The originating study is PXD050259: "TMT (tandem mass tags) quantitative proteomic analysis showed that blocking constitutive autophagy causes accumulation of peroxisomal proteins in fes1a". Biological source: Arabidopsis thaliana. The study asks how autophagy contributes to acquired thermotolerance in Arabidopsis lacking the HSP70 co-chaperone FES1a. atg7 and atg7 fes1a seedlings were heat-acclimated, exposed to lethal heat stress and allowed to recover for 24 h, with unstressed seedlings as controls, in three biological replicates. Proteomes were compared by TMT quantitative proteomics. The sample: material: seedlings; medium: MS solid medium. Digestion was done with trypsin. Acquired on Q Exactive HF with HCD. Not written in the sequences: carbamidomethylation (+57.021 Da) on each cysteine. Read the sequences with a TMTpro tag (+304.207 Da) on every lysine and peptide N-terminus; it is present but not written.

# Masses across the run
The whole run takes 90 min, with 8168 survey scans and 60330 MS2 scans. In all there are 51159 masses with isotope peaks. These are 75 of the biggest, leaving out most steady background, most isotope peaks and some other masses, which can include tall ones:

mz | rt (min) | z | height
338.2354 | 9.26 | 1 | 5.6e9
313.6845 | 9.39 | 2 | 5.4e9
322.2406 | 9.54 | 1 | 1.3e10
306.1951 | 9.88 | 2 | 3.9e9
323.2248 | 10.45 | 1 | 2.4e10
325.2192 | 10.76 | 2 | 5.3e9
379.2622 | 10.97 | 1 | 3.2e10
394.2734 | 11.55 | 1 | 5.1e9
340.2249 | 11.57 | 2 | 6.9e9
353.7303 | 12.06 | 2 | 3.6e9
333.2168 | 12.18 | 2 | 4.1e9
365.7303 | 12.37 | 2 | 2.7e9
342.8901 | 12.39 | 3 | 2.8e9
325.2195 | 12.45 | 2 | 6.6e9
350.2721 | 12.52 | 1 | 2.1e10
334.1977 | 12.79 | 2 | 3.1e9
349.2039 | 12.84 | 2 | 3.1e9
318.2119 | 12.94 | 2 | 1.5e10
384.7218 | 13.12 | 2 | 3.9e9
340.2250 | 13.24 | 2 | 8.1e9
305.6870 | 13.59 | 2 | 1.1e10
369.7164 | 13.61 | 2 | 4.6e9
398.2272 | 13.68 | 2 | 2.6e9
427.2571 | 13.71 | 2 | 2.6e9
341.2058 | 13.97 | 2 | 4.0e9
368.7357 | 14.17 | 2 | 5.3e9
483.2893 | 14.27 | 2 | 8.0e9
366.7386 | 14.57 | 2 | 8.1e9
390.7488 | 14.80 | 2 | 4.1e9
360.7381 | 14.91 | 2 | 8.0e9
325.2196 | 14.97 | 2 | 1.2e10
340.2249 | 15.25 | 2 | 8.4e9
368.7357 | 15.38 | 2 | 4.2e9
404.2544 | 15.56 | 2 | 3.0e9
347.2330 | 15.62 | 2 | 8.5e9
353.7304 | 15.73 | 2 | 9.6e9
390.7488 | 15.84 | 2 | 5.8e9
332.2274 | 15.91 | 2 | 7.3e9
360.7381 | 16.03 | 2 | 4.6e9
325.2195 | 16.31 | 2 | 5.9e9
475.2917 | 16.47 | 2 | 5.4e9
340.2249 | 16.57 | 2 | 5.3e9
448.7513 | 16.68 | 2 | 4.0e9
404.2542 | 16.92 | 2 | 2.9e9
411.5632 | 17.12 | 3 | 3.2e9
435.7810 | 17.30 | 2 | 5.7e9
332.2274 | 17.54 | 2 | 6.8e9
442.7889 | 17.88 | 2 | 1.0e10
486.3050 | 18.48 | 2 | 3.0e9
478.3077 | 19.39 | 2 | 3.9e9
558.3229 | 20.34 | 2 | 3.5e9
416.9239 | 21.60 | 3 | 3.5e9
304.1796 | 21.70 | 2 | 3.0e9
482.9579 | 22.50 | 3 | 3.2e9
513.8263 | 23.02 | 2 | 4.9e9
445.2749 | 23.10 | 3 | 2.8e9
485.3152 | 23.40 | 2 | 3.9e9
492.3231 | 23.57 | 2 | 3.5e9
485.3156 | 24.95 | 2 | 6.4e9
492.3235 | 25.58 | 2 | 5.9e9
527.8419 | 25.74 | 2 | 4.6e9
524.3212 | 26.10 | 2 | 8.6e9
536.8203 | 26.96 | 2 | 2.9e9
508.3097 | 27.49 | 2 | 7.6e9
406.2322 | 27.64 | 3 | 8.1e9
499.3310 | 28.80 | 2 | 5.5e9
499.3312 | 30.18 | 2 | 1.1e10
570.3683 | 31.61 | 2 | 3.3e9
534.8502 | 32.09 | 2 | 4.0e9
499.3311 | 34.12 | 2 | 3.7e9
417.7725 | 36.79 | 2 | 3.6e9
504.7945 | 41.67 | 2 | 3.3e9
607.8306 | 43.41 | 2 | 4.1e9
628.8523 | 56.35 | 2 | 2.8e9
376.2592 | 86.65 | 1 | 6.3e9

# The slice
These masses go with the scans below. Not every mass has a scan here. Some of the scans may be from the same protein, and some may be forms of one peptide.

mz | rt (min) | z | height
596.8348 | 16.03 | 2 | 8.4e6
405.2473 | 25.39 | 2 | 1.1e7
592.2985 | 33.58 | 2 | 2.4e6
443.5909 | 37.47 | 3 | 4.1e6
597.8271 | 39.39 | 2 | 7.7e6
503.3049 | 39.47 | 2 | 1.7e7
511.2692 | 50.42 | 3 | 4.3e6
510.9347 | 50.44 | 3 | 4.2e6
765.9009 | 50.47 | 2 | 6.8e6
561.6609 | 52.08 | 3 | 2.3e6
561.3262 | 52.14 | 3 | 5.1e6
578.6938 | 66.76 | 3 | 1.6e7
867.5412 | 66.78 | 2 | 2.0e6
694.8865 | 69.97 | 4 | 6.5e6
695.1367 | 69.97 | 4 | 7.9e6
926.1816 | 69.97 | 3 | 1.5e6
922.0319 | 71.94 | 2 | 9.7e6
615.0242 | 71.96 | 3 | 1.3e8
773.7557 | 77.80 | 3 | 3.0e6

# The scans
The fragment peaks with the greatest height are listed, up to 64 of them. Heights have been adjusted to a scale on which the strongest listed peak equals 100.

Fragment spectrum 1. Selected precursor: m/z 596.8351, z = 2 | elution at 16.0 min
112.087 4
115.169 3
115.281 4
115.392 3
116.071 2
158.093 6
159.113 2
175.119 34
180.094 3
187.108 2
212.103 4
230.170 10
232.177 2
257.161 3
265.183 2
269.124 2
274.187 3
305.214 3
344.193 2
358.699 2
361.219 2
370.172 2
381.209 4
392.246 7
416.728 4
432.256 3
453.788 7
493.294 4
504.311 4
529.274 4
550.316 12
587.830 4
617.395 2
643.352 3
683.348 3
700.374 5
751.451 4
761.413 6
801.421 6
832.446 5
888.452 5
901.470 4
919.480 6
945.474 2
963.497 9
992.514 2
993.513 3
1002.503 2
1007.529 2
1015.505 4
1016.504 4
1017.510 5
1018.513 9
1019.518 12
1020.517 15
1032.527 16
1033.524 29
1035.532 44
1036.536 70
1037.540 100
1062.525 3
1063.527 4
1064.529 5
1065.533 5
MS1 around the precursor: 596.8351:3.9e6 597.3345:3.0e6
Likeliest peptide: STGPNASVR [99%]
Ions assigned: 112.087 immonium R-NH3; 158.093 y1-NH3; 175.119 y1; 257.161 y2-NH3; 269.124 int GPN; 274.187 y2; 305.214 whole tag; 344.193 y3-NH3; 361.219 y3; 370.172 int TGPN; 392.246 b1; 432.256 y4; 493.294 b2; 529.274 y5-NH3; 550.316 b3; 587.830 prec-H2O 2+; 643.352 y6; 683.348 y7-NH3; 700.374 y7; 761.413 b5; 801.421 y8; 832.446 b6; 901.470 b7-H2O; 919.480 b7

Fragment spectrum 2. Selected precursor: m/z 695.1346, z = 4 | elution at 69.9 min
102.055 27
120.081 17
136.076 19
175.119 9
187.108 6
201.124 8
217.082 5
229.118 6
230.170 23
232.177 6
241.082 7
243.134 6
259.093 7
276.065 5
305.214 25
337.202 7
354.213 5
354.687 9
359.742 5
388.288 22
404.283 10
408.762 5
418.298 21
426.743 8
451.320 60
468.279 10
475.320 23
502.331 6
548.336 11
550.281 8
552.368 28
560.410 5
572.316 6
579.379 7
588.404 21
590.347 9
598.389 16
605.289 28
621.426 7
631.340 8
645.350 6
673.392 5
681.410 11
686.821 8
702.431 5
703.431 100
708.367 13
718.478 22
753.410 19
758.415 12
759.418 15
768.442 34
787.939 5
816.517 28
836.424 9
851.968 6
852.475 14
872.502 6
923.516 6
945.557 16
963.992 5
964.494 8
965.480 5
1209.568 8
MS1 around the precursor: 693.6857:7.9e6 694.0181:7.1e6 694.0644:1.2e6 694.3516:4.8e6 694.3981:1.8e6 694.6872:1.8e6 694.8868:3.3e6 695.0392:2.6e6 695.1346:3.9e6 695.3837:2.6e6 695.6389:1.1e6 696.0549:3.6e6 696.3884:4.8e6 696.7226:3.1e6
Likeliest peptide: LGIDLEEGACKDVSETK isolated at M+1 [99%]
Ions assigned: 102.055 immonium E; 187.108 int VS; 201.124 int ID-CO; 217.082 int SE; 229.118 int ID; 241.082 int EE-H2O; 243.134 int LE; 259.093 int EE; 305.214 whole tag; 418.298 b1; 451.320 y1; 475.320 b2; 548.336 int KD; 552.368 y2; 560.410 a3; 588.404 b3; 681.410 y3; 703.431 b4; 708.367 int CKD; 768.442 y4; 787.939 y8 2+; 816.517 b5; 851.968 y10 2+; 852.475 y10 2+ iso1; 945.557 b6

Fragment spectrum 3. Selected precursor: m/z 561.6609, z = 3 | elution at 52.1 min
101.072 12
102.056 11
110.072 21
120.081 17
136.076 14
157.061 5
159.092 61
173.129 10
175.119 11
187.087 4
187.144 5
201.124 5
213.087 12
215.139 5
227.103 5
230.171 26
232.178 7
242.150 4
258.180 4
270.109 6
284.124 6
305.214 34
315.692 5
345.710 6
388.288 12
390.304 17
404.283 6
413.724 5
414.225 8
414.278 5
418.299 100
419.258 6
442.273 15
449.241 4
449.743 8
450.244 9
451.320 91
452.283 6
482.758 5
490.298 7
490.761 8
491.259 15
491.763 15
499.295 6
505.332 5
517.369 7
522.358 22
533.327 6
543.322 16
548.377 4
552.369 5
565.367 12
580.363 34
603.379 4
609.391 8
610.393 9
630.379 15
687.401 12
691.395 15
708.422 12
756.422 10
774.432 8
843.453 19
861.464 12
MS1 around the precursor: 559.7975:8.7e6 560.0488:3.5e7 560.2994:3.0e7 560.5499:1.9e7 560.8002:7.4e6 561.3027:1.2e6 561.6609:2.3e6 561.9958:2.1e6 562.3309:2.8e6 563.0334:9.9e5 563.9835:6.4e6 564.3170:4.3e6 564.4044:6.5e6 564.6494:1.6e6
Likeliest peptide: LPDGSSLQEK isolated at M+1 [99%]
Ions assigned: 101.072 immonium Q; 102.056 immonium E; 270.109 int PDG; 305.214 whole tag; 345.710 y3-H2O 2+; 390.304 a1; 418.299 b1; 451.320 y1; 580.363 y2; 630.379 b3; 687.401 b4; 691.395 y3-NH3; 708.422 y3; 756.422 b5-H2O; 774.432 b5; 843.453 b6-H2O; 861.464 b6

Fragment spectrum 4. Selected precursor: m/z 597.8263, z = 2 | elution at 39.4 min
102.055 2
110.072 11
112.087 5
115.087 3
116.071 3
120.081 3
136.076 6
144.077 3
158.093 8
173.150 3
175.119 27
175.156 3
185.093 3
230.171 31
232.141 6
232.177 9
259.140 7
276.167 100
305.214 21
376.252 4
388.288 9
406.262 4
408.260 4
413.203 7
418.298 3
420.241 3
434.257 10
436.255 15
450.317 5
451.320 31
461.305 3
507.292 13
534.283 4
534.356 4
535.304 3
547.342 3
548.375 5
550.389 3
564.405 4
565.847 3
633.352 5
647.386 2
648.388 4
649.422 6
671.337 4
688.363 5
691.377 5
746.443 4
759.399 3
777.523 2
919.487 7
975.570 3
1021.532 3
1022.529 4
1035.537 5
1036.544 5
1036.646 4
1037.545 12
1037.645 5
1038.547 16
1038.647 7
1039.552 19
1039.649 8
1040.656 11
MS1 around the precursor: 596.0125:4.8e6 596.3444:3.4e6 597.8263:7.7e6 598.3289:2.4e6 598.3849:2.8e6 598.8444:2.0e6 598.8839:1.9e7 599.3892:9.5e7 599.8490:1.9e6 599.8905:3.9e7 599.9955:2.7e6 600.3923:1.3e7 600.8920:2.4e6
Likeliest peptide: MAPSLDTR [98%]
Ions assigned: 112.087 immonium R-NH3; 158.093 y1-NH3; 175.119 y1; 259.140 y2-NH3; 276.167 y2; 305.214 whole tag; 408.260 a1; 413.203 int PSLD; 436.255 b1; 507.292 b2; 671.337 y6-NH3; 688.363 y6; 691.377 b4; 759.399 y7; 919.487 b6

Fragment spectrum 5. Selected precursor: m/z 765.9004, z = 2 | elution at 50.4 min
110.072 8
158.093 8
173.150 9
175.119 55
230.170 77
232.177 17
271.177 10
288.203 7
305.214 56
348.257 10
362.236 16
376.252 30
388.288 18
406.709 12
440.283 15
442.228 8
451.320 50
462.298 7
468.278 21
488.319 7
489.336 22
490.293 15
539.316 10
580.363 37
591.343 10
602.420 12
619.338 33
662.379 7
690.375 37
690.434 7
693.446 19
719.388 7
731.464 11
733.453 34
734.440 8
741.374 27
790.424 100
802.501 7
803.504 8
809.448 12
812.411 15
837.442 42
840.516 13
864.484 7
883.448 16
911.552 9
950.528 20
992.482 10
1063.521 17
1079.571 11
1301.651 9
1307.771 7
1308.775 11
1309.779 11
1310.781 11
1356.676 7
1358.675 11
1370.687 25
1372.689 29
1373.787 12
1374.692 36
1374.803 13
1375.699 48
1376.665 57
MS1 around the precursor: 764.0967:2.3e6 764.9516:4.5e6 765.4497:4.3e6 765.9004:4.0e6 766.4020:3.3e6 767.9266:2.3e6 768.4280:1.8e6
Likeliest peptide: YASDAACTVLR [99%]
Ions assigned: 158.093 y1-NH3; 175.119 y1; 271.177 y2-NH3; 288.203 y2; 305.214 whole tag; 440.283 a1; 468.278 b1; 488.319 y4; 539.316 b2; 719.388 y6; 741.374 b4; 790.424 y7; 812.411 b5; 883.448 b6; 992.482 y9; 1063.521 y10; 1356.676 b10

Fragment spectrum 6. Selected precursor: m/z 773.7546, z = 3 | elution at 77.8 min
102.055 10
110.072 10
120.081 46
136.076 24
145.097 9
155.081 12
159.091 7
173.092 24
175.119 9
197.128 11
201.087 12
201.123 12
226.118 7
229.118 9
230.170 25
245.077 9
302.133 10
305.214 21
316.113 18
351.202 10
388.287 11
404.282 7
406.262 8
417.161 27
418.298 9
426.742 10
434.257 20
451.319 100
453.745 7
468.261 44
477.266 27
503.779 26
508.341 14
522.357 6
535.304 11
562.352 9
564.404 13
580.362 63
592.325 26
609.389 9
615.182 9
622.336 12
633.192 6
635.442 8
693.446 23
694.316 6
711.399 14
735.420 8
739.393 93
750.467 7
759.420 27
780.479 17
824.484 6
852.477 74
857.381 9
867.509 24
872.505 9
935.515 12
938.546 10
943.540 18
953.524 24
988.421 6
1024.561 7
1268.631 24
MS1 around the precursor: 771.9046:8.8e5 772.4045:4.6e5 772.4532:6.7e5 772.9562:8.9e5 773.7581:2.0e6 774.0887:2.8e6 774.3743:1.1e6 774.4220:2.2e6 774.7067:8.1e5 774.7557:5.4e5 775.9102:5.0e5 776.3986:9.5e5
Likeliest peptide: TEGFITAEDLASSLEK [99%]
Ions assigned: 102.055 immonium E; 120.081 immonium F; 145.097 int TA-CO; 155.081 int TA-H2O; 173.092 int TA; 201.087 int AE; 201.123 int SL; 229.118 int DL; 245.077 int ED; 302.133 int TAE; 305.214 whole tag; 316.113 int AED; 406.262 b1; 417.161 int TAED; 434.257 y5 2+; 451.319 y1; 535.304 b2; 562.352 y2-H2O; 580.362 y2; 592.325 b3; 693.446 y3; 711.399 a4; 739.393 b4; 780.479 y4; 824.484 a5; 852.477 b5; 867.509 y5; 935.515 b6-H2O; 938.546 y6; 953.524 b6; 1024.561 b7; 1268.631 b9
Likely interfering peptide: DTTLNGAVEQMYTEMASR (3+, m/z 774.37): 175.119 y1; 622.336 b3; 694.316 y6; 735.420 b4; 857.381 y7; 988.421 y8

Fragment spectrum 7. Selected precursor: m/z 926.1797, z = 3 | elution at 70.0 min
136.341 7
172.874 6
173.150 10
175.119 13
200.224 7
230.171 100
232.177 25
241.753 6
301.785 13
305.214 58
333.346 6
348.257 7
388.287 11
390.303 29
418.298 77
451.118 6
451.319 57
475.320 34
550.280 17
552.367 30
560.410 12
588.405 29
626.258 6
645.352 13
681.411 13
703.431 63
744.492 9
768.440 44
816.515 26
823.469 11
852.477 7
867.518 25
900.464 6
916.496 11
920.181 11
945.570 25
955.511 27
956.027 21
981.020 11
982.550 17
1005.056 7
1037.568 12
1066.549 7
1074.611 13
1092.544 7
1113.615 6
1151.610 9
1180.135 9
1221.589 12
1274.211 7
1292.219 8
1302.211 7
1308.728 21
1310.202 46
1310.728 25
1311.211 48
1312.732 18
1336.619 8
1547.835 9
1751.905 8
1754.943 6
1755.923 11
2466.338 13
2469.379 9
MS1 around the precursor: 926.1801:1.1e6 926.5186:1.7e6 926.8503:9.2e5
Likeliest peptide: LGIDLEEGACKDVSETK [99%]
Ions assigned: 305.214 whole tag; 390.303 a1; 418.298 b1; 451.319 y1; 475.320 b2; 552.367 y2; 560.410 a3; 588.405 b3; 681.411 y3; 703.431 b4; 768.440 y4; 816.515 b5; 823.469 y9 2+; 867.518 y5; 916.496 y11 2+; 920.181 prec-H2O 3+; 945.570 b6; 955.511 b12 2+; 981.020 y12 2+; 982.550 y6; 1005.056 b13 2+; 1037.568 y13 2+; 1074.611 b7; 1113.615 b8-H2O; 1151.610 y15 2+; 1180.135 y16 2+

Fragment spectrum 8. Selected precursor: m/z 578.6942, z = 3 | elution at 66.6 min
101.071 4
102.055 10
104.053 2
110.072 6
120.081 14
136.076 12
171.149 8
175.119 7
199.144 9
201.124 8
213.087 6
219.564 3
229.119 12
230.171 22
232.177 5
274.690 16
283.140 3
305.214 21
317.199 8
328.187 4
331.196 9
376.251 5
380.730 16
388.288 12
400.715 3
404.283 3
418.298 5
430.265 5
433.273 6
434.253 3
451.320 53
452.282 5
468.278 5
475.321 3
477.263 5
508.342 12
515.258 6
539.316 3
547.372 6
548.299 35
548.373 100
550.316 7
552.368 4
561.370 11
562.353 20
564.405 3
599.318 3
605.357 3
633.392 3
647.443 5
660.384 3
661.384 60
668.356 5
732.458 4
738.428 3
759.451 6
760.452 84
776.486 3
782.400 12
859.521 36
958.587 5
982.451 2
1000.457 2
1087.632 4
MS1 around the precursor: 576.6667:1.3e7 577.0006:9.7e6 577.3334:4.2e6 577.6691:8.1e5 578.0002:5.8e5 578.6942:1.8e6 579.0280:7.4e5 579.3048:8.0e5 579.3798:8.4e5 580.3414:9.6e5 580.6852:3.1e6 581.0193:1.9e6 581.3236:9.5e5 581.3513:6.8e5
Likeliest peptide: QDIVVVEVPK [99%]
Ions assigned: 101.071 immonium Q; 102.055 immonium E; 171.149 int VV-CO; 199.144 int VV; 201.124 int DI-CO; 229.119 int DI; 274.690 y2 2+; 305.214 whole tag; 328.187 int DIV; 433.273 b1; 451.320 y1; 548.299 b2; 548.373 y2; 633.392 a3; 647.443 y3; 661.384 b3; 732.458 a4; 759.451 y4-NH3; 760.452 b4; 776.486 y4; 859.521 b5; 958.587 b6; 1087.632 b7

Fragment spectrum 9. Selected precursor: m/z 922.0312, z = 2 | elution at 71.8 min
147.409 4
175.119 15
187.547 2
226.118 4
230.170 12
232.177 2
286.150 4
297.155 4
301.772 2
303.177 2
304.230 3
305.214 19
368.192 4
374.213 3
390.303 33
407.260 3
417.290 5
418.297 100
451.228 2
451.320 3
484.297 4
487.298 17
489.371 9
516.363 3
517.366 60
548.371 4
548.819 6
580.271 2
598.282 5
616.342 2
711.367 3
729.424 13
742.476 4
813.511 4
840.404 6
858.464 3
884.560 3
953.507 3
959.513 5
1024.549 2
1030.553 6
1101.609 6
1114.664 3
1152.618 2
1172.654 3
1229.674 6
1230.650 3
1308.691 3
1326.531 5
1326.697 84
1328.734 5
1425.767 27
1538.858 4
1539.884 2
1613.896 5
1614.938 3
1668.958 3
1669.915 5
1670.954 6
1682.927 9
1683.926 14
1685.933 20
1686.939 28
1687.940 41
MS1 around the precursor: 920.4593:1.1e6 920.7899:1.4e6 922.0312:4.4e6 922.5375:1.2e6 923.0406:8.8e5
Likeliest peptide: IVPGAAATEIELAQR [99%]
Ions assigned: 175.119 y1; 226.118 int PGA; 286.150 y2-NH3; 297.155 int PGAA; 303.177 y2; 305.214 whole tag; 368.192 int PGAAA; 374.213 y3; 390.303 a1; 418.297 b1; 487.298 y4; 489.371 a2; 517.366 b2; 616.342 y5; 729.424 y6; 742.476 b5; 813.511 b6; 858.464 y7; 959.513 y8; 1030.553 y9; 1308.691 y13-H2O; 1326.697 y13; 1425.767 y14; 1668.958 b14

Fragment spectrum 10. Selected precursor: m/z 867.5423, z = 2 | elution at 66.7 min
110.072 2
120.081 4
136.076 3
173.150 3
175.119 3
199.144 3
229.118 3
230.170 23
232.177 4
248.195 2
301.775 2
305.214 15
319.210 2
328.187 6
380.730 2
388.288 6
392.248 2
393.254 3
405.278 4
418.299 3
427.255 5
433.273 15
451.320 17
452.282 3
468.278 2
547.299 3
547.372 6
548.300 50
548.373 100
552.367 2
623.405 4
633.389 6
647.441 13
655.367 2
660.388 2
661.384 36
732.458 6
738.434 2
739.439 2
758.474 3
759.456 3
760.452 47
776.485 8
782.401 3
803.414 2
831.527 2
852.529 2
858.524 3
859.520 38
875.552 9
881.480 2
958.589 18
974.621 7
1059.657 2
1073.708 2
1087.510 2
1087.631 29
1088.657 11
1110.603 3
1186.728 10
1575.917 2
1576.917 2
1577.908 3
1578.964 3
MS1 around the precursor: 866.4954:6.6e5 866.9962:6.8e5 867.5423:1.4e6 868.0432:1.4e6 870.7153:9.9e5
The same neutral mass as scan 8, in a different charge state and at about the same time. The peaks in common include scan 8's b4, b5, b6, b7, y1, y2, y3 and y4.
Likeliest peptide: QDIVVVEVPK [90%]
Ions assigned: 199.144 int VV; 229.118 int DI; 305.214 whole tag; 328.187 int DIV; 405.278 a1; 427.255 int DIVV; 433.273 b1; 451.320 y1; 548.300 b2; 548.373 y2; 633.389 a3; 647.441 y3; 661.384 b3; 732.458 a4; 758.474 y4-H2O; 759.456 y4-NH3; 760.452 b4; 776.485 y4; 831.527 a5; 858.524 prec-H2O 2+; 859.520 b5; 875.552 y5; 958.589 b6; 974.621 y6; 1087.631 b7

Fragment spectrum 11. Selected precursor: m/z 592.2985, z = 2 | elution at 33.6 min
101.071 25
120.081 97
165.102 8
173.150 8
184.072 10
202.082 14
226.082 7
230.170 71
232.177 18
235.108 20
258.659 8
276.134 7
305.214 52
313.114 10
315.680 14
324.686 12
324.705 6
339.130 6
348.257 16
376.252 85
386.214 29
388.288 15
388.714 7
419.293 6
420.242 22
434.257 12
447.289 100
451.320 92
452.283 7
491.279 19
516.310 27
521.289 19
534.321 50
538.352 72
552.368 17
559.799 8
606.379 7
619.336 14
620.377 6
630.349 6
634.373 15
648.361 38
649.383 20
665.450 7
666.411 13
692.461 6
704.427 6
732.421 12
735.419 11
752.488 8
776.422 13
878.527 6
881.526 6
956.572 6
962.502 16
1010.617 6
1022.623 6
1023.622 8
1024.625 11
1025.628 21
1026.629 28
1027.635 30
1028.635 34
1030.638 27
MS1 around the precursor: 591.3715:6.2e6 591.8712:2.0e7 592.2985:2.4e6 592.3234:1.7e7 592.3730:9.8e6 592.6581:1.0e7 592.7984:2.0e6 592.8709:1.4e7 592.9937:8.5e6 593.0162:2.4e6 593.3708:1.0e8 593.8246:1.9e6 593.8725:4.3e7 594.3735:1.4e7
Likeliest peptide: not identified

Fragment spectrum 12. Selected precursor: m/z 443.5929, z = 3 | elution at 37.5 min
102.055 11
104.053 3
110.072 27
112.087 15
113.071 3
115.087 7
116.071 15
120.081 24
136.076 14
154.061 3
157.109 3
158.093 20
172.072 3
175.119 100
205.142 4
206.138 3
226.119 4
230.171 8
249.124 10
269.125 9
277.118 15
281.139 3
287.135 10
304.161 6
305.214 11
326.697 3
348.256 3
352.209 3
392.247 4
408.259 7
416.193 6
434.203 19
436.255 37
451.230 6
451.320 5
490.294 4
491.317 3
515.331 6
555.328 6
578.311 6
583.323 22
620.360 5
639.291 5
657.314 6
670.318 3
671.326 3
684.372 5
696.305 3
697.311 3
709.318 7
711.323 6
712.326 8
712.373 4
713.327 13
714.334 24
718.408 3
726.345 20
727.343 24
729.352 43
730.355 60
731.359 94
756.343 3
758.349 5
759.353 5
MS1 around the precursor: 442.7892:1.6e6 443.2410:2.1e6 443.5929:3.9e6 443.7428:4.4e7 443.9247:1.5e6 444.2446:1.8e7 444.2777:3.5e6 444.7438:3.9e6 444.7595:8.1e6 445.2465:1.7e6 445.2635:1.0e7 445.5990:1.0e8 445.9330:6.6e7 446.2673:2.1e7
Likeliest peptide: ASDVHLNIR [30%]; alternatively anything else [70%]
Ions assigned: 110.072 immonium H; 112.087 immonium R-NH3; 157.109 y1-H2O; 158.093 y1-NH3; 175.119 y1; 305.214 whole tag; 326.697 y5 2+; 348.256 a1; 515.331 y4; 578.311 b3

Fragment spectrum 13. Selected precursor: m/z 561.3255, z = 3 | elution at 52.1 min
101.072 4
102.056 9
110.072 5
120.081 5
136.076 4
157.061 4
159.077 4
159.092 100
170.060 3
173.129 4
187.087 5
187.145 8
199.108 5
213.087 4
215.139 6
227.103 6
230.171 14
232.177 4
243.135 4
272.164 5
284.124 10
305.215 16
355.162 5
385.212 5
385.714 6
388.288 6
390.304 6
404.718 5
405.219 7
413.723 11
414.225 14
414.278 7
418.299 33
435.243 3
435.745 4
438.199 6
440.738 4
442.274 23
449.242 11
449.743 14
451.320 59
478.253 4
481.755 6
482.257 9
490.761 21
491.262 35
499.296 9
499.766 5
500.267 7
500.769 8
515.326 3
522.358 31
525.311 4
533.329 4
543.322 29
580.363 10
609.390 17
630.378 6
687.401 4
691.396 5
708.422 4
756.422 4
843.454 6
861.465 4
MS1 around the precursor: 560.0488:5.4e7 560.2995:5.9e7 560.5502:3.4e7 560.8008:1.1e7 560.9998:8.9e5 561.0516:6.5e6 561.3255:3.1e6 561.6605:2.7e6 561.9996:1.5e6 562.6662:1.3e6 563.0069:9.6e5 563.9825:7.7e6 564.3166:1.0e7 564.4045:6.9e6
Likeliest peptide: LPDGSSLQEK [99%]
Ions assigned: 101.072 immonium Q; 102.056 immonium E; 305.215 whole tag; 390.304 a1; 418.299 b1; 451.320 y1; 580.363 y2; 630.378 b3; 687.401 b4; 691.396 y3-NH3; 708.422 y3; 756.422 b5-H2O; 843.454 b6-H2O; 861.465 b6

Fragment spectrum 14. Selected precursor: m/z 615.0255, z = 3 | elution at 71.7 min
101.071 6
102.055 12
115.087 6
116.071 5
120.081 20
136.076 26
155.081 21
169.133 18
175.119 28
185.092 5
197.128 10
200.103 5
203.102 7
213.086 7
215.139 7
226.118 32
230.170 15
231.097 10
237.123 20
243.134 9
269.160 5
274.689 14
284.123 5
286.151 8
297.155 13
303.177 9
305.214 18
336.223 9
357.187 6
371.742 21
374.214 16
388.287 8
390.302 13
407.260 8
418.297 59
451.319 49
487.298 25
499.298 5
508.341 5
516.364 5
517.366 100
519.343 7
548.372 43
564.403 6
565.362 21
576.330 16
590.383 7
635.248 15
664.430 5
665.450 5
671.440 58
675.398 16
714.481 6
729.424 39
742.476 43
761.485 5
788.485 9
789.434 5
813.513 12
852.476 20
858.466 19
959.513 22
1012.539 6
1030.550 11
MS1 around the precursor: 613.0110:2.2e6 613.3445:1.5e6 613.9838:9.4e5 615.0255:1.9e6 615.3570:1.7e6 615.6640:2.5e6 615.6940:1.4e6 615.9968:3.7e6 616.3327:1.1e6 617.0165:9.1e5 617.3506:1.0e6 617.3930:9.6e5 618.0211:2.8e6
Same neutral mass as scan 9, at another charge and at about the same time. Shared peaks include that scan's y1, y2, y3, y4, y6, y7, y8 and y9.
Likeliest peptide: IVPGAAATEIELAQR [99%]
Ions assigned: 101.071 immonium Q; 102.055 immonium E; 155.081 int PG; 169.133 int VP-CO; 175.119 y1; 197.128 int VP; 200.103 int AQ; 203.102 int TE-CO; 213.086 int TE-H2O; 215.139 int EI-CO; 226.118 int PGA; 231.097 int TE; 243.134 int EI; 286.151 y2-NH3; 297.155 int PGAA; 303.177 y2; 305.214 whole tag; 357.187 y3-NH3; 374.214 y3; 390.302 a1; 418.297 b1; 487.298 y4; 517.366 b2; 671.440 b4; 714.481 a5; 729.424 y6; 742.476 b5; 813.513 b6; 858.466 y7; 959.513 y8; 1012.539 y9-H2O; 1030.550 y9

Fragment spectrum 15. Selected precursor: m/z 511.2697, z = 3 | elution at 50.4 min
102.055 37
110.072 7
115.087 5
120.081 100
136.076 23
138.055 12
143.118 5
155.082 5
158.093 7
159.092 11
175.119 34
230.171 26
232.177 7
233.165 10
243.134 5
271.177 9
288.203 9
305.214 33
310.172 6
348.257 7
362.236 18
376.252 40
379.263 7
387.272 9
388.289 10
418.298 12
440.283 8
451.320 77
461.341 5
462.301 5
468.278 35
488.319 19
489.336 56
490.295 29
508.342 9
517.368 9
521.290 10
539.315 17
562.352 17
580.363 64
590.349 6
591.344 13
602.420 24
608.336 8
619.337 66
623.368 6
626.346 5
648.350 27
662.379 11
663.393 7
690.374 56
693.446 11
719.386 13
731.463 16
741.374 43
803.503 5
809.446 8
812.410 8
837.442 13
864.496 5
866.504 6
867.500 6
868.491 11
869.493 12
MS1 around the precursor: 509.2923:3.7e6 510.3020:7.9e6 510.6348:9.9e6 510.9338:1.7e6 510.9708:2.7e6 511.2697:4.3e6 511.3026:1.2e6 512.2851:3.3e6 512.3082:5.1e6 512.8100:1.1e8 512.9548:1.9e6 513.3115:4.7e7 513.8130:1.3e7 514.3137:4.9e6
Likeliest peptide: YASDAACTVLR isolated at M+1 [99%]
Ions assigned: 136.076 immonium Y; 158.093 y1-NH3; 175.119 y1; 271.177 y2-NH3; 288.203 y2; 305.214 whole tag; 387.272 y3; 440.283 a1; 468.278 b1; 488.319 y4; 539.315 b2; 608.336 b3-H2O; 626.346 b3; 648.350 y5; 719.386 y6; 741.374 b4; 812.410 b5

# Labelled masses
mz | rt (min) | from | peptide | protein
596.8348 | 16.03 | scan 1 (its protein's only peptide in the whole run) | STGPNASVR | PER44 (rests on one peptide)
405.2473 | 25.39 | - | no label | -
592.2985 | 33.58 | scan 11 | no label | -
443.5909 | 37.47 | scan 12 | ASDVHLNIR (only a guess) | PUX11, if the peptide is right
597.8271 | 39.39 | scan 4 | MAPSLDTR | CHS
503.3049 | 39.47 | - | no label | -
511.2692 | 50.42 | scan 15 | YASDAACTVLR isolated at M+1 | CCT8
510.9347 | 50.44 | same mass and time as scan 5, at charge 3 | YASDAACTVLR | CCT8
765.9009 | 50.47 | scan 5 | YASDAACTVLR | CCT8
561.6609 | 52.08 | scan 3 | LPDGSSLQEK isolated at M+1 | PUX11
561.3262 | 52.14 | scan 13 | LPDGSSLQEK | PUX11
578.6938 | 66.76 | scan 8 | QDIVVVEVPK | CHS
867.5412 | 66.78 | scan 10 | QDIVVVEVPK | CHS
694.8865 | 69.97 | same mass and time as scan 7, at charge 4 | LGIDLEEGACKDVSETK | CCT8
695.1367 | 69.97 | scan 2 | LGIDLEEGACKDVSETK isolated at M+1 | CCT8
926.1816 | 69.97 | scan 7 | LGIDLEEGACKDVSETK | CCT8
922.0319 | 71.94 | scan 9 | IVPGAAATEIELAQR | CCT8
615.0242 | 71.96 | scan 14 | IVPGAAATEIELAQR | CCT8
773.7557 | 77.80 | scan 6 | TEGFITAEDLASSLEK | PUX11

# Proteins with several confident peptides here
- Scans 2, 5, 7, 9, 14 and 15: 3 peptides of T-complex protein 1 subunit theta (CCT8, Q94K05). These scans cover residues 411-425, 481-497 and 511-521 of its 549 residues.
- Scans 3, 6 and 13: 2 peptides of Plant UBX domain-containing protein 11 (PUX11, Q9ZW74). These scans cover residues 99-114 and 323-332 of its 531 residues. Scan 12 may belong here too.
- Scans 4, 8 and 10: 2 peptides of Chalcone synthase (CHS, P13114). These scans cover residues 92-109 of its 395 residues.